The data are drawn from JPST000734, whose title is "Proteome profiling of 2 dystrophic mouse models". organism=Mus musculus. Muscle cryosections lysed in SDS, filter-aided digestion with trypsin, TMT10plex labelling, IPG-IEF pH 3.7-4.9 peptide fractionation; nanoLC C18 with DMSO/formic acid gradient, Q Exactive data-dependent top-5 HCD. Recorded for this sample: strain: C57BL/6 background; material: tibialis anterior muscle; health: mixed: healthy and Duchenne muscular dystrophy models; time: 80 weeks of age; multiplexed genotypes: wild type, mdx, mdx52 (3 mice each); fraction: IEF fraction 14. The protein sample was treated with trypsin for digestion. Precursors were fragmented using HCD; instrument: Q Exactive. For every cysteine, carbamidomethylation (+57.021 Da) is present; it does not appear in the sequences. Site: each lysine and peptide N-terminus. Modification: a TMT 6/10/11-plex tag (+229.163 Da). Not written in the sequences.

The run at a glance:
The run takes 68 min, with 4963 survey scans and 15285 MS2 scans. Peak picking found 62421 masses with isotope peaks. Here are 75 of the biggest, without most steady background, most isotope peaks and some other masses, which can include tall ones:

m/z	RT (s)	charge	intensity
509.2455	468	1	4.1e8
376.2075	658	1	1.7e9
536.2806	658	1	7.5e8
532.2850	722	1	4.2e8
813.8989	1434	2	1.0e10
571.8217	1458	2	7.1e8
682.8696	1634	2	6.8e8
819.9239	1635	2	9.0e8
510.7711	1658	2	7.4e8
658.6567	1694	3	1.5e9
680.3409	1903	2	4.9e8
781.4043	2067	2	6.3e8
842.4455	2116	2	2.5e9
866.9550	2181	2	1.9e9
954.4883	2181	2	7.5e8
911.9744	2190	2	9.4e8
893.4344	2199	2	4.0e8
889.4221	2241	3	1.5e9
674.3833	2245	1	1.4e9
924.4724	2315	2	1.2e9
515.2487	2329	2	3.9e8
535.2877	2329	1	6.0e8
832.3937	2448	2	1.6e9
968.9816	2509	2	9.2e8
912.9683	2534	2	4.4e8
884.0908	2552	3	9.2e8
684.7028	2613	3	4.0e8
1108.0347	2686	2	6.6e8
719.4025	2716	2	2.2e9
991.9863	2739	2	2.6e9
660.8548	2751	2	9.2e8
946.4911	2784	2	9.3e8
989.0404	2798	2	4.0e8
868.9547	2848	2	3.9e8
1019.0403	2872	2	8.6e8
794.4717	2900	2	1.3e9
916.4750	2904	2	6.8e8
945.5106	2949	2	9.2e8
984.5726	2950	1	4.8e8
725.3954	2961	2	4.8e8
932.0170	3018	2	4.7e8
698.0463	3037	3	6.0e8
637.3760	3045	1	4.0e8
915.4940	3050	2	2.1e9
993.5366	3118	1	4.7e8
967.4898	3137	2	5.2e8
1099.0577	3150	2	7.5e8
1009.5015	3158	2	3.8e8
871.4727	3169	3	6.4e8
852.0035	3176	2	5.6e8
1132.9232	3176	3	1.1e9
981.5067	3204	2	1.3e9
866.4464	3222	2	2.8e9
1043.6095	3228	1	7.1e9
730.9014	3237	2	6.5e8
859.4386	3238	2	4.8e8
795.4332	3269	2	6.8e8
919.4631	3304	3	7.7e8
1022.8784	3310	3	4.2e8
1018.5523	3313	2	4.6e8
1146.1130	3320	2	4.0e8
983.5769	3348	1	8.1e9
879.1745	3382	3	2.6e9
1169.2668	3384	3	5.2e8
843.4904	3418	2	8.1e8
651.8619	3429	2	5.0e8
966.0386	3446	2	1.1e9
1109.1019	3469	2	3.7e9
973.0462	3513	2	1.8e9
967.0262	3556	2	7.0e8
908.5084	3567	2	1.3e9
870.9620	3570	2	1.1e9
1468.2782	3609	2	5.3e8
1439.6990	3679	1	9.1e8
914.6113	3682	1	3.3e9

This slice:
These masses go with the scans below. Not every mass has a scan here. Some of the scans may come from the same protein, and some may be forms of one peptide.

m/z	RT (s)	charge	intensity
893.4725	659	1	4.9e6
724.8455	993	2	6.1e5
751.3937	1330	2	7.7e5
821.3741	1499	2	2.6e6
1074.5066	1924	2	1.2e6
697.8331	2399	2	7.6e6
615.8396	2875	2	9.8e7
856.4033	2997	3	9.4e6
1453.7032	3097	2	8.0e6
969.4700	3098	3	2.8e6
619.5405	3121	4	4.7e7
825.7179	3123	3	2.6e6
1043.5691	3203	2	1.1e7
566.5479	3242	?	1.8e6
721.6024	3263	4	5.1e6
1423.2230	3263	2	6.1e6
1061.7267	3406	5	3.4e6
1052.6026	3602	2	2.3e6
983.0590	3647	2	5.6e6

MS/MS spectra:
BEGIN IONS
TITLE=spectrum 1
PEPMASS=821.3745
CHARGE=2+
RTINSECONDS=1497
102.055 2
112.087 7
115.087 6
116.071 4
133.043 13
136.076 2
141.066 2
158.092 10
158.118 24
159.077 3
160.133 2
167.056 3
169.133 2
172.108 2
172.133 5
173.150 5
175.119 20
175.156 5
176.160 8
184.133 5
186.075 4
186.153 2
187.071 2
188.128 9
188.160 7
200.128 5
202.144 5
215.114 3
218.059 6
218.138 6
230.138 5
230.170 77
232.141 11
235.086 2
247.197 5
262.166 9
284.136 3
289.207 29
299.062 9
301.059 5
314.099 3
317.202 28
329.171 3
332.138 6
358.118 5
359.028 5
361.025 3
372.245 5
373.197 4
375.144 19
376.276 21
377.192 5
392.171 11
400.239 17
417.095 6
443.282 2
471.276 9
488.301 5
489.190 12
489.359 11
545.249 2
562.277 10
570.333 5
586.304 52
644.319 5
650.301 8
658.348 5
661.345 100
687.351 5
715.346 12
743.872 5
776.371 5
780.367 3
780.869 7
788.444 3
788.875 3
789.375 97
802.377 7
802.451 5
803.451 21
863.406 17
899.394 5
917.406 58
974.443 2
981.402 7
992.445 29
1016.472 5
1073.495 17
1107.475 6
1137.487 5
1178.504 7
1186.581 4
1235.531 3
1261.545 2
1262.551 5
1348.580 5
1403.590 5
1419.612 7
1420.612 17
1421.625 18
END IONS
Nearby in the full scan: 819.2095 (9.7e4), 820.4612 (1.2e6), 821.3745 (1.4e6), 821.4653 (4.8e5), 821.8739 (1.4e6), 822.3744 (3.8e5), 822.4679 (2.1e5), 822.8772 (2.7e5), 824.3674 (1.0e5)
Proposed peptide: SM[Oxidation]ADESDVGICGR, 99%
Marked peaks: 175.119 y1; 232.141 y2; 392.171 y3; 562.277 y5; 661.345 y6; 776.371 y7; 863.406 y8; 992.445 y9; 1107.475 y10; 1178.504 y11; 317.202 b1; 650.301 b4; 981.402 b7; 1137.487 b9; 158.092 y1-NH3; 215.114 y2-NH3; 375.144 y3-NH3; 545.249 y5-NH3; 644.319 y6-NH3; 974.443 y9-H2O; 1261.545 y12-CH4SO; 400.239 b2-CH4SO; 471.276 b3-CH4SO; 586.304 b4-CH4SO; 715.346 b5-CH4SO; 802.377 b6-CH4SO; 917.406 b7-CH4SO; 1016.472 b8-CH4SO; 1073.495 b9-CH4SO; 1186.581 b10-CH4SO; 289.207 a1; 789.375 precursor-CH4SO++; 102.055 E immonium; 112.087 R-NH3 immonium; 133.043 C(cam) immonium; 230.170 tag ion

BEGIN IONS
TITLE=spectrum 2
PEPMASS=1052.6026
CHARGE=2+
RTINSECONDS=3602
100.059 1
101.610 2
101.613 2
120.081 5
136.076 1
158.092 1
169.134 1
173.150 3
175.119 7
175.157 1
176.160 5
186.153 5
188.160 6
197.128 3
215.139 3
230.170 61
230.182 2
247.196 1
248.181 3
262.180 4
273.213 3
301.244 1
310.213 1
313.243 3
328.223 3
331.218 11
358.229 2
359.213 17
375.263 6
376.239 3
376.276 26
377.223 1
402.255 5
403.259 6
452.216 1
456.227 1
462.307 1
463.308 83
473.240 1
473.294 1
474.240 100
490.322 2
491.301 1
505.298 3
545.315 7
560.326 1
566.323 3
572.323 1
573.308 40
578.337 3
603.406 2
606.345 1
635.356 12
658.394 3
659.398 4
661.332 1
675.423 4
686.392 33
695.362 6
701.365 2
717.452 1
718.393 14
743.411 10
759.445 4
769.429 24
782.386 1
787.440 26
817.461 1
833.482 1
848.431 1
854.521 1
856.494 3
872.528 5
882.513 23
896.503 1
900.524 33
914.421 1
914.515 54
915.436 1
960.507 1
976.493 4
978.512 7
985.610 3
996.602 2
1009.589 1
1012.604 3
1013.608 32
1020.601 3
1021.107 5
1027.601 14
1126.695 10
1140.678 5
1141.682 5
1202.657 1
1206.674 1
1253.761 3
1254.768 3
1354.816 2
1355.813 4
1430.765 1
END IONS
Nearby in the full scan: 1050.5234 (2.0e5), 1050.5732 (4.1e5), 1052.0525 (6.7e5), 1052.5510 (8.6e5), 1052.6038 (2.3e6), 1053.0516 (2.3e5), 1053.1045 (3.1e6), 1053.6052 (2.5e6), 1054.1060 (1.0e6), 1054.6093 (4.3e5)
Proposed peptide: EDVLTLLLPVM[Oxidation]GDSK, 99%
Marked peaks: 376.276 y1; 463.308 y2; 578.337 y3; 635.356 y4; 782.386 y5; 978.512 y7; 359.213 b1; 474.240 b2; 573.308 b3; 686.392 b4; 787.440 b5; 900.524 b6; 1013.608 b7; 1126.695 b8; 560.326 y3-H2O; 718.393 y5-CH4SO; 817.461 y6-CH4SO; 914.515 y7-CH4SO; 960.507 y7-H2O; 1027.601 y8-CH4SO; 1140.678 y9-CH4SO; 1253.761 y10-CH4SO; 1354.816 y11-CH4SO; 456.227 b2-H2O; 769.429 b5-H2O; 882.513 b6-H2O; 331.218 a1; 545.315 a3; 658.394 a4; 759.445 a5; 872.528 a6; 985.610 a7; 1020.601 precursor-CH4SO++; 169.134 PV-CO internal; 197.128 PV internal; 215.139 LT internal; 310.213 LPV internal; 328.223 LTL internal; 230.170 tag ion; 1021.107 precursor-CH4SO++ 13C; 1141.682 y9-CH4SO 13C; 1254.768 y10-CH4SO 13C

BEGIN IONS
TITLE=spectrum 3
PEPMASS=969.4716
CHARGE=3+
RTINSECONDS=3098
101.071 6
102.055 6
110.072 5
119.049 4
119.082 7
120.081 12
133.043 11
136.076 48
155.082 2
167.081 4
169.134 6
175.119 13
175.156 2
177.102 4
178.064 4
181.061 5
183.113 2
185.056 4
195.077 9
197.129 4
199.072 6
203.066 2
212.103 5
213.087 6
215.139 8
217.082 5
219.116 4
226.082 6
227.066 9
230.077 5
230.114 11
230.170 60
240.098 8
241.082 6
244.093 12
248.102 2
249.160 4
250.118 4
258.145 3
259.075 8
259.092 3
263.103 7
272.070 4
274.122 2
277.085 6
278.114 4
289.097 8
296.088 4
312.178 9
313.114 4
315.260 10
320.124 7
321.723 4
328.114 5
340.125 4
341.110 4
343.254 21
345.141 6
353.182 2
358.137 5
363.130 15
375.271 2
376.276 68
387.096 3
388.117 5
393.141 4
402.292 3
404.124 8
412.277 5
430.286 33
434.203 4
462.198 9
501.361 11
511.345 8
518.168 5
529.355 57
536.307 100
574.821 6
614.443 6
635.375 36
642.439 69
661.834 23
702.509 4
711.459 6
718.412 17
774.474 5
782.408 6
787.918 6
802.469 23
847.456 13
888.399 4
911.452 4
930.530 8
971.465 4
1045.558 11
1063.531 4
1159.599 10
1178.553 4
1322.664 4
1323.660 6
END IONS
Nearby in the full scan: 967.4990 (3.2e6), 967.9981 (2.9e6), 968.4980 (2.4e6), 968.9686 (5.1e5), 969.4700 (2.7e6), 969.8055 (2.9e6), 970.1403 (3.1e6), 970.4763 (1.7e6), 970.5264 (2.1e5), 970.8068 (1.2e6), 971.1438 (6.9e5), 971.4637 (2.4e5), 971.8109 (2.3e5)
Proposed peptide: LSVLCQDNYLTQDSEEM[Oxidation]VCK, 99%
Marked peaks: 376.276 y1; 536.307 y2; 635.375 y3; 782.408 y4; 911.452 y5; 343.254 b1; 430.286 b2; 529.355 b3; 642.439 b4; 802.469 b5; 930.530 b6; 1045.558 b7; 1159.599 b8; 1322.664 b9; 718.412 y4-CH4SO; 847.456 y5-CH4SO; 1063.531 y7-CH4SO; 1178.553 y8-CH4SO; 412.277 b2-H2O; 511.345 b3-H2O; 315.260 a1; 402.292 a2; 501.361 a3; 614.443 a4; 774.474 a5; 185.056 DS-H2O internal; 197.129 LT-H2O internal; 199.072 SE-H2O internal; 203.066 DS internal; 212.103 TQ-H2O internal; 215.139 LT internal; 217.082 SE internal; 230.077 DN internal; 230.114 TQ internal; 241.082 EE-H2O internal; 244.093 QD internal; 250.118 NY-CO internal; 259.075 EM[Oxidation]-H2O internal; 259.092 EE internal; 274.122 LC internal; 277.085 EM[Oxidation] internal; 278.114 NY internal; 289.097 CQ internal; 345.141 TQD internal; 358.137 QDN internal; 393.141 DNY internal; 404.124 CQD internal; 518.168 CQDN internal; 101.071 Q immonium; 102.055 E immonium; 133.043 C(cam) immonium; 136.076 Y immonium; 230.170 tag ion; 1323.660 b9 13C

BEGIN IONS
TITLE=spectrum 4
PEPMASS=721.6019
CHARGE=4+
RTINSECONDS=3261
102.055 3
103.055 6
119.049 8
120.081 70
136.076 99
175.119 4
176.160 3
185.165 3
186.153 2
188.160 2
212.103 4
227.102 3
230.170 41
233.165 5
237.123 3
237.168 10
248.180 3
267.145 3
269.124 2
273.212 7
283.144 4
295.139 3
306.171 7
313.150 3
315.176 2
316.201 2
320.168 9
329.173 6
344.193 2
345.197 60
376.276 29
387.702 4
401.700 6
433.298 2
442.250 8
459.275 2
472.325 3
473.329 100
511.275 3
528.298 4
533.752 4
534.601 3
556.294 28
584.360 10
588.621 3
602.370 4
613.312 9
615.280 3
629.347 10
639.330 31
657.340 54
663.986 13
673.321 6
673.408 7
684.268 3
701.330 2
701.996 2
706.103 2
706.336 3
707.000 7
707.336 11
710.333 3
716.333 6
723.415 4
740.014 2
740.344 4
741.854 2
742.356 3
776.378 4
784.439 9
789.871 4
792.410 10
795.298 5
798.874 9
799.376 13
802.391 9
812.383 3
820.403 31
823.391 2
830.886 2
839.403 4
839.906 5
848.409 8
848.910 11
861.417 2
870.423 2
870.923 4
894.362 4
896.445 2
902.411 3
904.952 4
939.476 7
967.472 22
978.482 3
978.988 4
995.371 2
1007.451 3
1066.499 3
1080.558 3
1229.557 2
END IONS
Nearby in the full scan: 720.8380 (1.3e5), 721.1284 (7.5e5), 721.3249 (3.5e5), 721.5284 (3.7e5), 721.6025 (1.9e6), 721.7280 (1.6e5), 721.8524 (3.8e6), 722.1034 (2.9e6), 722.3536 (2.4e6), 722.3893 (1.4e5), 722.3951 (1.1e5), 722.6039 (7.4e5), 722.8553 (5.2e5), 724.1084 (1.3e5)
Proposed peptide: DPNTYFIVGTAM[Oxidation]VYPEEAEPK plus a calcium ion in place of two protons (+37.947 Da), site not determined, 90%
Marked peaks: 376.276 y1; 473.329 y2; 237.168 y2++; 602.370 y3; 673.408 y4; 1066.499 y7; 533.752 y7++; 1229.557 y8; 615.280 y8++; 345.197 b1; 442.250 b2; 556.294 b3; 657.340 b4; 820.403 b5; 967.472 b6; 1080.558 b7; 584.360 y3-H2O; 784.439 y5-H2O; 639.330 b4-H2O; 802.391 b5-H2O; 528.298 a3; 629.347 a4; 792.410 a5; 939.476 a6; 212.103 PN internal; 227.102 EP internal; 295.139 PNT-H2O internal; 313.150 PNT internal; 102.055 E immonium; 120.081 F immonium; 136.076 Y immonium; 230.170 tag ion

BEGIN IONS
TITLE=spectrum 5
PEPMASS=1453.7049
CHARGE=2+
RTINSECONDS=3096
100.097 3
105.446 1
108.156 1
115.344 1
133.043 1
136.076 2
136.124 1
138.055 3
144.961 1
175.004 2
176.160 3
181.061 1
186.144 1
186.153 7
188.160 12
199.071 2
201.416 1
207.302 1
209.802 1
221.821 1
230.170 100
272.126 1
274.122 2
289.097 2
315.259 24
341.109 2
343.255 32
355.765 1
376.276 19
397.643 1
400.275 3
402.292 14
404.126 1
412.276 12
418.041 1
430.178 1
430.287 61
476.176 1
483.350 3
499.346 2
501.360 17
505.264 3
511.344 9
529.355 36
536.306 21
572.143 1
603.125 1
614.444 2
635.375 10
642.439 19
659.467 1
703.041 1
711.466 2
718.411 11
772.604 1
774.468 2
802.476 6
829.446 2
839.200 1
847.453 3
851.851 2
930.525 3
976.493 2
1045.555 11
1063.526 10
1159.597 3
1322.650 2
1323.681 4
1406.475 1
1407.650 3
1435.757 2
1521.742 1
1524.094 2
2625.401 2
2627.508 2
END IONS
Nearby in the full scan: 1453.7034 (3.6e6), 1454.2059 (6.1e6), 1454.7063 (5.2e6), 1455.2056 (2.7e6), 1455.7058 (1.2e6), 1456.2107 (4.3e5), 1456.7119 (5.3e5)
Same neutral mass as scan 3, in a different charge state and at about the same time. The peaks in common include scan 3's b5, b6, b7, b8, b9, y1, y2 and y3.
Proposed peptide: LSVLCQDNYLTQDSEEM[Oxidation]VCK, 99%
Marked peaks: 376.276 y1; 536.306 y2; 635.375 y3; 343.255 b1; 430.287 b2; 529.355 b3; 642.439 b4; 802.476 b5; 930.525 b6; 1045.555 b7; 1159.597 b8; 1322.650 b9; 1435.757 b10; 718.411 y4-CH4SO; 847.453 y5-CH4SO; 976.493 y6-CH4SO; 1063.526 y7-CH4SO; 412.276 b2-H2O; 511.344 b3-H2O; 315.259 a1; 402.292 a2; 501.360 a3; 614.444 a4; 274.122 LC internal; 289.097 CQ internal; 404.126 CQD internal; 133.043 C(cam) immonium; 136.076 Y immonium; 230.170 tag ion

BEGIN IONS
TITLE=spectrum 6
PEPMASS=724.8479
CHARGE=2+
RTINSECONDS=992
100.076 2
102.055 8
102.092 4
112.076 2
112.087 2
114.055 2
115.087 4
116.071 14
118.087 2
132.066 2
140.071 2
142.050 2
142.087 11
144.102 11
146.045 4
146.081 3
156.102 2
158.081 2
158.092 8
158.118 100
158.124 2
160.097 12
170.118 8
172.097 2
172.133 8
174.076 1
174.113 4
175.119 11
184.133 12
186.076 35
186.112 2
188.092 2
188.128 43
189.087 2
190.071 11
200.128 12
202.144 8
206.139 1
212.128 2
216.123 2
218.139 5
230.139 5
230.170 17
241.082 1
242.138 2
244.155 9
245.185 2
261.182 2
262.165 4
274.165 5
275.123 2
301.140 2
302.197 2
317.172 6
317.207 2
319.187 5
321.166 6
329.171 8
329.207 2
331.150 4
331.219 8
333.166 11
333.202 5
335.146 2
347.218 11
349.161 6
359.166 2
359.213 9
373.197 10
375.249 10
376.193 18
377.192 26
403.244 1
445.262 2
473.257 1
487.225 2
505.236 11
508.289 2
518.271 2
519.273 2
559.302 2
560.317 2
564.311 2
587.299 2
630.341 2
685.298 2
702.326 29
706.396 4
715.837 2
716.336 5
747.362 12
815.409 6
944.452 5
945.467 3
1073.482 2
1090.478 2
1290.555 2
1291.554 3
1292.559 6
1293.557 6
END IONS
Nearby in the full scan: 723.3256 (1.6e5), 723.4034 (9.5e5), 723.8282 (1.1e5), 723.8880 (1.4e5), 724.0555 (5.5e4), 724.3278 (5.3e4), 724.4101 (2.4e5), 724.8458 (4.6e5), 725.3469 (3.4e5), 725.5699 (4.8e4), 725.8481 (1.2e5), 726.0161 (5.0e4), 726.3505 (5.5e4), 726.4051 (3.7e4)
Proposed peptide: ENNDIEEGGSR, 99%
Marked peaks: 175.119 y1; 376.193 y4; 505.236 y5; 747.362 y7; 1090.478 y10; 359.213 b1; 473.257 b2; 587.299 b3; 702.326 b4; 815.409 b5; 944.452 b6; 158.092 y1-NH3; 359.166 y4-NH3; 487.225 y5-H2O; 685.298 b4-NH3; 331.219 a1; 445.262 a2; 559.302 a3; 715.837 precursor-H2O++; 716.336 precursor-NH3++; 102.055 E immonium; 112.087 R-NH3 immonium; 230.170 tag ion

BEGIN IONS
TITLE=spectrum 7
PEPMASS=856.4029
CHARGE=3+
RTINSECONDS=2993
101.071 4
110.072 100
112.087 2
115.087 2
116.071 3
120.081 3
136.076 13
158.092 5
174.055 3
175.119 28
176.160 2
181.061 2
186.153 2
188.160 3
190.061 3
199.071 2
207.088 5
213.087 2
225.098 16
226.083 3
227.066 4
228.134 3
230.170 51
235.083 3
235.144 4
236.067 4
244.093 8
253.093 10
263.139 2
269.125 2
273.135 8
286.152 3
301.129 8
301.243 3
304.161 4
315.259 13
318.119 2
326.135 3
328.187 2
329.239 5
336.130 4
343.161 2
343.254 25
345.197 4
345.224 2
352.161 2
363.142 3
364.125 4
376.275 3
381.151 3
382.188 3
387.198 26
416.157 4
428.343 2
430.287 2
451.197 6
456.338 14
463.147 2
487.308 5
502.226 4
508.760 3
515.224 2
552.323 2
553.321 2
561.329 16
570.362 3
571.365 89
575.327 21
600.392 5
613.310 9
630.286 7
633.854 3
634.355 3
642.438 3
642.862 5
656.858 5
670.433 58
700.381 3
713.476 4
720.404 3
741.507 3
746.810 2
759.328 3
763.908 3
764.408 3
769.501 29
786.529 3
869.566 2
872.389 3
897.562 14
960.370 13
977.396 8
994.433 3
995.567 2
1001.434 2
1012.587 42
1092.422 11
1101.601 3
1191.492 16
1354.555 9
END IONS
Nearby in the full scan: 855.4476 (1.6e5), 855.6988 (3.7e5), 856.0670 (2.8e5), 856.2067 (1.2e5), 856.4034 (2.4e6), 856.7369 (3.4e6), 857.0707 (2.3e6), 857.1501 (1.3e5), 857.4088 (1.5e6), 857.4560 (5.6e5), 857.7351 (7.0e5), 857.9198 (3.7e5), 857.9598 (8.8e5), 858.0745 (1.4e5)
Proposed peptide: IIDVVQDHYVDW[Dioxidation]EQDM[Oxidation]ER, 85%; something unlisted, 15%
Marked peaks: 175.119 y1; 304.161 y2; 451.197 y3; 343.254 b1; 456.338 b2; 571.365 b3; 670.433 b4; 769.501 b5; 897.562 b6; 1012.587 b7; 575.327 b8++; 656.858 b9++; 763.908 b11++; 158.092 y1-NH3; 286.152 y2-H2O; 387.198 y3-CH4SO; 502.226 y4-CH4SO; 630.286 y5-CH4SO; 759.328 y6-CH4SO; 977.396 y7-CH4SO; 1092.422 y8-CH4SO; 1191.492 y9-CH4SO; 1354.555 y10-CH4SO; 995.567 b7-NH3; 315.259 a1; 428.343 a2; 642.438 a4; 741.507 a5; 869.566 a6; 225.098 DH-CO internal; 228.134 VQ internal; 235.144 YV-CO internal; 244.093 QD internal; 253.093 DH internal; 263.139 YV internal; 273.135 HY-CO internal; 301.129 HY internal; 328.187 IDV internal; 343.161 VQD internal; 381.151 QDH internal; 416.157 DHY internal; 463.147 DW[Dioxidation]E internal; 515.224 DHYV internal; 101.071 Q immonium; 110.072 H immonium; 112.087 R-NH3 immonium; 136.076 Y immonium; 230.170 tag ion; 764.408 b11++ 13C

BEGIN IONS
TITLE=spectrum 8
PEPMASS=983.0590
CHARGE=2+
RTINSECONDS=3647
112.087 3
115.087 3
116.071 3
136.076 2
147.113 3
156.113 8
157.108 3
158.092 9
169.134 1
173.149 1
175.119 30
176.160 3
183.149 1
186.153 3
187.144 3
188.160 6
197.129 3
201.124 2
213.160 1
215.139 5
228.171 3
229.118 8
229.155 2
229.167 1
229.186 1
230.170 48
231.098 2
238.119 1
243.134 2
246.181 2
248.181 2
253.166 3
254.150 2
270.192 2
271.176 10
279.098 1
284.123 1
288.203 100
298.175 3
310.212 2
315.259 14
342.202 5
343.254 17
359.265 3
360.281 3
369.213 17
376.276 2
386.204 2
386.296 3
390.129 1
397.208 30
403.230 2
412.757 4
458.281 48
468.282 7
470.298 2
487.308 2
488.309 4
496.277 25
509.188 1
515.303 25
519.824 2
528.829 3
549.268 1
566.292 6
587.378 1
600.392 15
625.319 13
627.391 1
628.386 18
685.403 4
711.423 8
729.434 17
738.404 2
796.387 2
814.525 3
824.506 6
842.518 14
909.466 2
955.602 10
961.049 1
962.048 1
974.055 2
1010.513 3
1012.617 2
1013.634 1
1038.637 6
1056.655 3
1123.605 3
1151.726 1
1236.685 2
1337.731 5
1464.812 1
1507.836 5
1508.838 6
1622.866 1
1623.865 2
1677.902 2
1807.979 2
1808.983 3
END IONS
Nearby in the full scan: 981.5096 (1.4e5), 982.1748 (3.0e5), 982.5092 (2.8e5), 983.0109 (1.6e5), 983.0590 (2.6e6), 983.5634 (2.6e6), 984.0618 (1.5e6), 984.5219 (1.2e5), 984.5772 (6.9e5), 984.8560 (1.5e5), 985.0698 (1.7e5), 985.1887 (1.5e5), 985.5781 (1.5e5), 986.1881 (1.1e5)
Proposed peptide: LDGITLLTLTEYDLR, 99%
Marked peaks: 175.119 y1; 288.203 y2; 403.230 y3; 566.292 y4; 796.387 y6; 909.466 y7; 1010.513 y8; 1123.605 y9; 1236.685 y10; 1337.731 y11; 1507.836 y13; 1622.866 y14; 343.254 b1; 458.281 b2; 515.303 b3; 628.386 b4; 729.434 b5; 842.518 b6; 955.602 b7; 1056.655 b8; 1677.902 b13; 157.108 y1-H2O; 158.092 y1-NH3; 270.192 y2-H2O; 271.176 y2-NH3; 386.204 y3-NH3; 549.268 y4-NH3; 711.423 b5-H2O; 824.506 b6-H2O; 1038.637 b8-H2O; 1151.726 b9-H2O; 315.259 a1; 487.308 a3; 600.392 a4; 814.525 a6; 974.055 precursor-H2O++; 187.144 IT-CO internal; 197.129 IT-H2O internal; 201.124 DL-CO internal; 215.139 IT internal; 229.118 DL internal; 231.098 TE internal; 279.098 YD internal; 509.188 TEYD internal; 112.087 R-NH3 immonium; 136.076 Y immonium; 230.170 tag ion; 1508.838 y13 13C; 1623.865 y14 13C

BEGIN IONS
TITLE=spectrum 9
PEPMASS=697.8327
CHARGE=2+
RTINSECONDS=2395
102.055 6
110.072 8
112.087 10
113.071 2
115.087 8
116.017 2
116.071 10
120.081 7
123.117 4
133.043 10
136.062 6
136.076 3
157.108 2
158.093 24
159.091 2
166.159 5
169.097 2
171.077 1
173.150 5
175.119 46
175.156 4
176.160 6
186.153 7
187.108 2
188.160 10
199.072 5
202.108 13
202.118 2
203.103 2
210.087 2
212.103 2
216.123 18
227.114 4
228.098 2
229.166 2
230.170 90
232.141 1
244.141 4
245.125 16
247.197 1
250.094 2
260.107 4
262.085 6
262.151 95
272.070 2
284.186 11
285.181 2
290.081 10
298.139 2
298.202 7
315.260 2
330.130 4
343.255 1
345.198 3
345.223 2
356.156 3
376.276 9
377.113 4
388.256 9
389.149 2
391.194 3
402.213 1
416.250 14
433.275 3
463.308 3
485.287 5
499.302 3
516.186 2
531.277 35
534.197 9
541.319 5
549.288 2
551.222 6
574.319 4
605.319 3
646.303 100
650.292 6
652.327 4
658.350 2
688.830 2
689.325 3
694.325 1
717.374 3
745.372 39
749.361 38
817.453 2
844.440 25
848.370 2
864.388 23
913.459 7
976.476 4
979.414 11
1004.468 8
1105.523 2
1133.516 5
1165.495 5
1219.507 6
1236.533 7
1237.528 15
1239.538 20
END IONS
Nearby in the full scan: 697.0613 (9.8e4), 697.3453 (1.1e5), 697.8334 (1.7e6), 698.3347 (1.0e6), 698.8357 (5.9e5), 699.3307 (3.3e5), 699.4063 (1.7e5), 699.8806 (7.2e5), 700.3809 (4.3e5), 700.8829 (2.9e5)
Proposed peptide: WDDVVCESR, 99%
Marked peaks: 175.119 y1; 262.151 y2; 391.194 y3; 551.222 y4; 650.292 y5; 749.361 y6; 864.388 y7; 979.414 y8; 416.250 b1; 531.277 b2; 646.303 b3; 745.372 b4; 844.440 b5; 1004.468 b6; 1133.516 b7; 157.108 y1-H2O; 158.093 y1-NH3; 244.141 y2-H2O; 245.125 y2-NH3; 534.197 y4-NH3; 388.256 a1; 717.374 a4; 976.476 a6; 1105.523 a7; 688.830 precursor-H2O++; 689.325 precursor-NH3++; 260.107 VC internal; 262.085 CE-CO internal; 272.070 CE-H2O internal; 290.081 CE internal; 330.130 DDV internal; 377.113 CES internal; 389.149 VCE internal; 102.055 E immonium; 112.087 R-NH3 immonium; 133.043 C(cam) immonium; 159.091 W immonium; 230.170 tag ion

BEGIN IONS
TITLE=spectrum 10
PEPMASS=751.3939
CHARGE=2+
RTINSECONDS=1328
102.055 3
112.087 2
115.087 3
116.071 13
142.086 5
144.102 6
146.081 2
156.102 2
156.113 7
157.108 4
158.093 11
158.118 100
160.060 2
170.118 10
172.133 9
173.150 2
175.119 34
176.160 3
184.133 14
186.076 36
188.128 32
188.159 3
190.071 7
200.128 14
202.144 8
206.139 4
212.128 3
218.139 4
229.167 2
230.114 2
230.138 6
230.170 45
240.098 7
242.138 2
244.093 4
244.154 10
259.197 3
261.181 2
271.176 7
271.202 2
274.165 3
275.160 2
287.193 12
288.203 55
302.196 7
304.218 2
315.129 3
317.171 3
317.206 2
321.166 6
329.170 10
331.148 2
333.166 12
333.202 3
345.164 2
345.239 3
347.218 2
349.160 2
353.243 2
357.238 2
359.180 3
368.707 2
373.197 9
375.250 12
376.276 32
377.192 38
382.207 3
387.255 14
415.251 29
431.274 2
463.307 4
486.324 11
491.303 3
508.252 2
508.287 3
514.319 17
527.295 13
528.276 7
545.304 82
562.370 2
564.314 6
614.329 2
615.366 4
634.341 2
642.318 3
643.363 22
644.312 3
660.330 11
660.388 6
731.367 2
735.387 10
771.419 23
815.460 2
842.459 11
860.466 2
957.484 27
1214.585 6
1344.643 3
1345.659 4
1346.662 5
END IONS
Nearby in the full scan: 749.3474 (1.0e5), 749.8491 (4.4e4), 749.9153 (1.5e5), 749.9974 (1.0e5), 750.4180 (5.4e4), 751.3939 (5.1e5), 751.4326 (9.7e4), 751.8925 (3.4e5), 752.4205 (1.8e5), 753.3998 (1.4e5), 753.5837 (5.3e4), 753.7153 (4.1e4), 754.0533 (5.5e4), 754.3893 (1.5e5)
Proposed peptide: GQVEQAN[Deamidated]QELR, 99%
Marked peaks: 175.119 y1; 288.203 y2; 545.304 y4; 660.330 y5; 731.367 y6; 287.193 b1; 415.251 b2; 514.319 b3; 643.363 b4; 771.419 b5; 842.459 b6; 957.484 b7; 1214.585 b9; 157.108 y1-H2O; 158.093 y1-NH3; 271.176 y2-NH3; 527.295 y4-H2O; 528.276 y4-NH3; 642.318 y5-H2O; 259.197 a1; 387.255 a2; 486.324 a3; 615.366 a4; 315.129 QAN[Deamidated] internal; 102.055 E immonium; 112.087 R-NH3 immonium; 230.170 tag ion

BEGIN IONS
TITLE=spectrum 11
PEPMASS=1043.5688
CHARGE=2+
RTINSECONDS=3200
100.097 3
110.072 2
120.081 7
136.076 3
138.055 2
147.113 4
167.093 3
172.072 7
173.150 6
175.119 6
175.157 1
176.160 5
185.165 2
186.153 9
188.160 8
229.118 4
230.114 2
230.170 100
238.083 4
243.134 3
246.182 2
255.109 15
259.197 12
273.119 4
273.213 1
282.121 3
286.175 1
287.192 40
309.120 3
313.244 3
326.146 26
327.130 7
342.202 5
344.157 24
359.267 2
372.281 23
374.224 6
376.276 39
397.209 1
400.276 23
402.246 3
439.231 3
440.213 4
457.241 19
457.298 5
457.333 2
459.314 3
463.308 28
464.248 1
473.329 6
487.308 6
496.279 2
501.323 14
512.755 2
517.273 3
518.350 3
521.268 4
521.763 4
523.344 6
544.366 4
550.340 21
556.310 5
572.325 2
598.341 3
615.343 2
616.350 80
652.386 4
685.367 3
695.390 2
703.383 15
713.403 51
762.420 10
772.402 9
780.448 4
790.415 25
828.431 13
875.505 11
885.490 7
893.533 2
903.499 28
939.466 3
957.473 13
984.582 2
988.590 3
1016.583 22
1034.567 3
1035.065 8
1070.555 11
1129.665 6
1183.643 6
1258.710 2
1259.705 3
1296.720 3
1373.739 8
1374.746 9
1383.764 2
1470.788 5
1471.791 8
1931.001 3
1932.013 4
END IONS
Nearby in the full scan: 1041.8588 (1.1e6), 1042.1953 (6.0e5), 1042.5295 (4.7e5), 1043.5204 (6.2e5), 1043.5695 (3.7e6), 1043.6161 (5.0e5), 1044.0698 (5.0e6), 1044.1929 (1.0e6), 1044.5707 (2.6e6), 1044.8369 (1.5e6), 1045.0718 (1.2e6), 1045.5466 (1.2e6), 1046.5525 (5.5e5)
Proposed peptide: GLTDSSLLLEDYSSK, 99%
Marked peaks: 376.276 y1; 463.308 y2; 550.340 y3; 713.403 y4; 828.431 y5; 957.473 y6; 1070.555 y7; 1183.643 y8; 1296.720 y9; 1383.764 y10; 1470.788 y11; 287.192 b1; 400.276 b2; 501.323 b3; 616.350 b4; 703.383 b5; 790.415 b6; 903.499 b7; 1016.583 b8; 1129.665 b9; 1258.710 b10; 1373.739 b11; 695.390 y4-H2O; 939.466 y6-H2O; 598.341 b4-H2O; 685.367 b5-H2O; 772.402 b6-H2O; 885.490 b7-H2O; 259.197 a1; 372.281 a2; 473.329 a3; 762.420 a6; 875.505 a7; 988.590 a8; 1034.567 precursor-H2O++; 1035.065 precursor-NH3++; 243.134 LE internal; 136.076 Y immonium; 230.170 tag ion; 1259.705 b10 13C; 1374.746 b11 13C; 1471.791 y11 13C

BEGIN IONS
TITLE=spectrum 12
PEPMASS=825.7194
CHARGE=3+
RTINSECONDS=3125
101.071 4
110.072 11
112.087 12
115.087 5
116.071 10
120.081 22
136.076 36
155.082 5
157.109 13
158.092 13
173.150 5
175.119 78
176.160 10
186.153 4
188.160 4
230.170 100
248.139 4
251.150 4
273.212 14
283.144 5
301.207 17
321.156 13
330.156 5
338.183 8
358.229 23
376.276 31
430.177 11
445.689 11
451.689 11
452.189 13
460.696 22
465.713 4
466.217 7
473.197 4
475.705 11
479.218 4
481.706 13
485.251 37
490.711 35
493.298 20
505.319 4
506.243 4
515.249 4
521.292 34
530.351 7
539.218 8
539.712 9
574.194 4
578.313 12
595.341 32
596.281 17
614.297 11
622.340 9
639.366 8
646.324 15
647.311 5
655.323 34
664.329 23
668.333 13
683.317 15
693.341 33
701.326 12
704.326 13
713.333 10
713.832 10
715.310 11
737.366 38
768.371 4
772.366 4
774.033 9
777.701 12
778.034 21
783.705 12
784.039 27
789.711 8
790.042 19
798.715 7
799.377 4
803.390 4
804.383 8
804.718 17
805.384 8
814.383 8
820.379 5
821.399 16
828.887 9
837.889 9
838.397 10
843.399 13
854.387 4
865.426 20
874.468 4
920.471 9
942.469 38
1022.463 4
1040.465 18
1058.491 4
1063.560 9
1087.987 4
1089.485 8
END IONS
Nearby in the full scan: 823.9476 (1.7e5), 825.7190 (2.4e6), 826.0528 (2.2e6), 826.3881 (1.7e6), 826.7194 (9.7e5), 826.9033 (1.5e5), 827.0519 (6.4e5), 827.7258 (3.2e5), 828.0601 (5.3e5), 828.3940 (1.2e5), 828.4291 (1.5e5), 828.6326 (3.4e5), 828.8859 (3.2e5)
Proposed peptide: AGYTDQVVIGM[Oxidation]DVAASEFYR + a calcium ion in place of two protons (+37.947 Da) (site open), 90%
Marked peaks: 175.119 y1; 338.183 y2; 485.251 y3; 614.297 y4; 701.326 y5; 772.366 y6; 843.399 y7; 942.469 y8; 301.207 b1; 358.229 b2; 521.292 b3; 622.340 b4; 737.366 b5; 865.426 b6; 1063.560 b8; 157.109 y1-H2O; 158.092 y1-NH3; 321.156 y2-NH3; 596.281 y4-H2O; 683.317 y5-H2O; 539.218 y9-H2O++; 539.712 y9-NH3++; 273.212 a1; 493.298 a3; 804.383 precursor-CH4SO+++; 101.071 Q immonium; 112.087 R-NH3 immonium; 120.081 F immonium; 136.076 Y immonium; 230.170 tag ion; 804.718 precursor-CH4SO+++ 13C

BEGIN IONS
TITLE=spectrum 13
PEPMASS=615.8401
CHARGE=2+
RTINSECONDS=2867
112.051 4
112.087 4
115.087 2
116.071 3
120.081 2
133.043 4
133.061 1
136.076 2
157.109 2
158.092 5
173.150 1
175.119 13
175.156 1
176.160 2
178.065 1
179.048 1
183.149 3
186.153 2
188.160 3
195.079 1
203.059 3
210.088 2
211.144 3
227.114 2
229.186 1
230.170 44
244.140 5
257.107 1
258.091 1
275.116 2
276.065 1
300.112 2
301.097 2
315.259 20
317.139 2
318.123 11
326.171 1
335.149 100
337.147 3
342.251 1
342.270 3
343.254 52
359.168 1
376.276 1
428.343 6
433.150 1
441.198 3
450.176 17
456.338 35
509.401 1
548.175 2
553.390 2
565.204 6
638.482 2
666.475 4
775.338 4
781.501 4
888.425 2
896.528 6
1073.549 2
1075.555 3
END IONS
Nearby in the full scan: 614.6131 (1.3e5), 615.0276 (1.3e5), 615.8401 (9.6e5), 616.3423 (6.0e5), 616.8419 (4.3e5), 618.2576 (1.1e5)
Proposed peptide: LLPVDECR, 65%; LLPVDCER, 10%; something unlisted, 25%
Marked peaks for the first candidate: 175.119 y1; 335.149 y2; 775.338 y6; 888.425 y7; 343.254 b1; 456.338 b2; 553.390 b3; 896.528 b6; 157.109 y1-H2O; 158.092 y1-NH3; 317.139 y2-H2O; 318.123 y2-NH3; 315.259 a1; 428.343 a2; 183.149 LP-CO internal; 211.144 LP internal; 441.198 PVDE internal; 112.087 R-NH3 immonium; 133.043 C(cam) immonium; 230.170 tag ion

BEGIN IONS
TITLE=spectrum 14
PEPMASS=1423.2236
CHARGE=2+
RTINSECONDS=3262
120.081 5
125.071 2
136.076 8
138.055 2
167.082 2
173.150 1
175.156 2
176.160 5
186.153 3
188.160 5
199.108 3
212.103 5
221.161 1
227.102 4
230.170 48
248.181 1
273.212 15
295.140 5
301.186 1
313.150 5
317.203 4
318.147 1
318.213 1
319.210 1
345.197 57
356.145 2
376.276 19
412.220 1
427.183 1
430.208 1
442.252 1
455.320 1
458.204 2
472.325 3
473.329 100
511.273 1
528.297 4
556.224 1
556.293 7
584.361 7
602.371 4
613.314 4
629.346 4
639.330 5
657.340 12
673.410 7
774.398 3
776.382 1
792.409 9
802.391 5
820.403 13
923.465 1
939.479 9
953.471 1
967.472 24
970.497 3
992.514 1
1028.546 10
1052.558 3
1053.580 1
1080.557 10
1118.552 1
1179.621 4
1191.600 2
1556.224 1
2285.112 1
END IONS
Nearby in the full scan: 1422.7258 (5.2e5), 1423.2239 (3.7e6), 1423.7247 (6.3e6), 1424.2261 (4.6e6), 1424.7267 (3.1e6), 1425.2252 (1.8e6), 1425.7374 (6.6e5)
Relative to scan 4, this peptide measures about 37.95 Da lighter. The peaks in common include that scan's b4, b5, b6, b7, y1, y2, y3 and y4. Moved by the same mass: that scan's y7 to 1028.546, y8 to 1191.600.
Proposed peptide: DPNTYFIVGTAM[Oxidation]VYPEEAEPK, 99%
Marked peaks: 376.276 y1; 473.329 y2; 602.371 y3; 673.410 y4; 1028.546 y7; 1191.600 y8; 345.197 b1; 442.252 b2; 556.293 b3; 657.340 b4; 820.403 b5; 967.472 b6; 1080.557 b7; 1179.621 b8; 455.320 y2-H2O; 584.361 y3-H2O; 639.330 b4-H2O; 802.391 b5-H2O; 317.203 a1; 528.297 a3; 629.346 a4; 792.409 a5; 939.479 a6; 1052.558 a7; 199.108 PE-CO internal; 212.103 PN internal; 227.102 PE internal; 295.140 PNT-H2O internal; 313.150 PNT internal; 318.147 AM[Oxidation]V internal; 356.145 PEE internal; 427.183 PEEA internal; 556.224 PEEAE internal; 120.081 F immonium; 136.076 Y immonium; 230.170 tag ion

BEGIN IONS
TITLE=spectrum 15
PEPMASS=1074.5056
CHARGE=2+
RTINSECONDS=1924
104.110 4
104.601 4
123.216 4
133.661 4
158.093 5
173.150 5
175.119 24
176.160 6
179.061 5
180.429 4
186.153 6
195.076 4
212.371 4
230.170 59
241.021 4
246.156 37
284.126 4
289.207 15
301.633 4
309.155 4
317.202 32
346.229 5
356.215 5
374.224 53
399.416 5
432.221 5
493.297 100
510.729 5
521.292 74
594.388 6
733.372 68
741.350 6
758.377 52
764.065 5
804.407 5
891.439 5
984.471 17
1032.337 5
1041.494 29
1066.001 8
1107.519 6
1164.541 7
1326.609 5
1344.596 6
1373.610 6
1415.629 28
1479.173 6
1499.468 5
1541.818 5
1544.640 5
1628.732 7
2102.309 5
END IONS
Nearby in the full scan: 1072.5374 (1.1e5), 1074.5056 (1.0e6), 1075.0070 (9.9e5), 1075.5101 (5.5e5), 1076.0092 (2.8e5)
Proposed peptide: SGFPDASSEGPEPTQGEAR, 99%
Marked peaks: 175.119 y1; 246.156 y2; 432.221 y4; 758.377 y7; 984.471 y9; 1041.494 y10; 1344.596 y13; 1415.629 y14; 317.202 b1; 374.224 b2; 521.292 b3; 733.372 b5; 804.407 b6; 891.439 b7; 1107.519 b9; 1164.541 b10; 158.093 y1-NH3; 741.350 y7-NH3; 1326.609 y13-H2O; 356.215 b2-H2O; 289.207 a1; 346.229 a2; 493.297 a3; 1066.001 precursor-NH3++; 284.126 PDA internal; 230.170 tag ion

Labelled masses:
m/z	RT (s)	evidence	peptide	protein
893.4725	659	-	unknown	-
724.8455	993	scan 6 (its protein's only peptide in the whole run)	ENNDIEEGGSR	Optn (rests on one peptide)
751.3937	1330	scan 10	GQVEQAN[Deamidated]QELR	Lamb2
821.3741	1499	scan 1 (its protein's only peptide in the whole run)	SM[Oxidation]ADESDVGICGR	Abca9 (rests on one peptide)
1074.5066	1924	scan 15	SGFPDASSEGPEPTQGEAR	Cavin1
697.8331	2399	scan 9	WDDVVCESR	Lamb2
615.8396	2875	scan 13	LLPVDECR (uncertain)	-
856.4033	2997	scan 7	IIDVVQDHYVDW[Dioxidation]EQDM[Oxidation]ER	Lemd2
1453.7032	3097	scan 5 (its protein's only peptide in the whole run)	LSVLCQDNYLTQDSEEM[Oxidation]VCK	Cfh (rests on one peptide)
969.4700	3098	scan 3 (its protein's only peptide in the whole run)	LSVLCQDNYLTQDSEEM[Oxidation]VCK	Cfh (rests on one peptide)
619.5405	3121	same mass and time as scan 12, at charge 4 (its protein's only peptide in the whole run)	AGYTDQVVIGM[Oxidation]DVAASEFYR plus a calcium ion in place of two protons (+37.947 Da), site not determined	Eno1 (rests on one peptide)
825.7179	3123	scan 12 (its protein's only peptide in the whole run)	AGYTDQVVIGM[Oxidation]DVAASEFYR plus a calcium ion in place of two protons (+37.947 Da), site not determined	Eno1 (rests on one peptide)
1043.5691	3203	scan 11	GLTDSSLLLEDYSSK	Myom1
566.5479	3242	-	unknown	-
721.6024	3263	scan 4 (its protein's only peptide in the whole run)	DPNTYFIVGTAM[Oxidation]VYPEEAEPK and a calcium ion in place of two protons (+37.947 Da), position not fixed by the fragments	Ddb1 (rests on one peptide)
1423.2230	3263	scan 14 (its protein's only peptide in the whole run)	DPNTYFIVGTAM[Oxidation]VYPEEAEPK	Ddb1 (rests on one peptide)
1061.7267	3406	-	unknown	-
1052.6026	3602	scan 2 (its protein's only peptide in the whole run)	EDVLTLLLPVM[Oxidation]GDSK	Psmd2 (rests on one peptide)
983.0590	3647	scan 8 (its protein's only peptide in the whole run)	LDGITLLTLTEYDLR	Samd8 (rests on one peptide)

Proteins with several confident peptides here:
- Scans 9 and 10: 2 peptides of Laminin subunit beta-2 (Lamb2, Q61292). These scans cover residues 200-208 and 1504-1514 of its 1799 residues.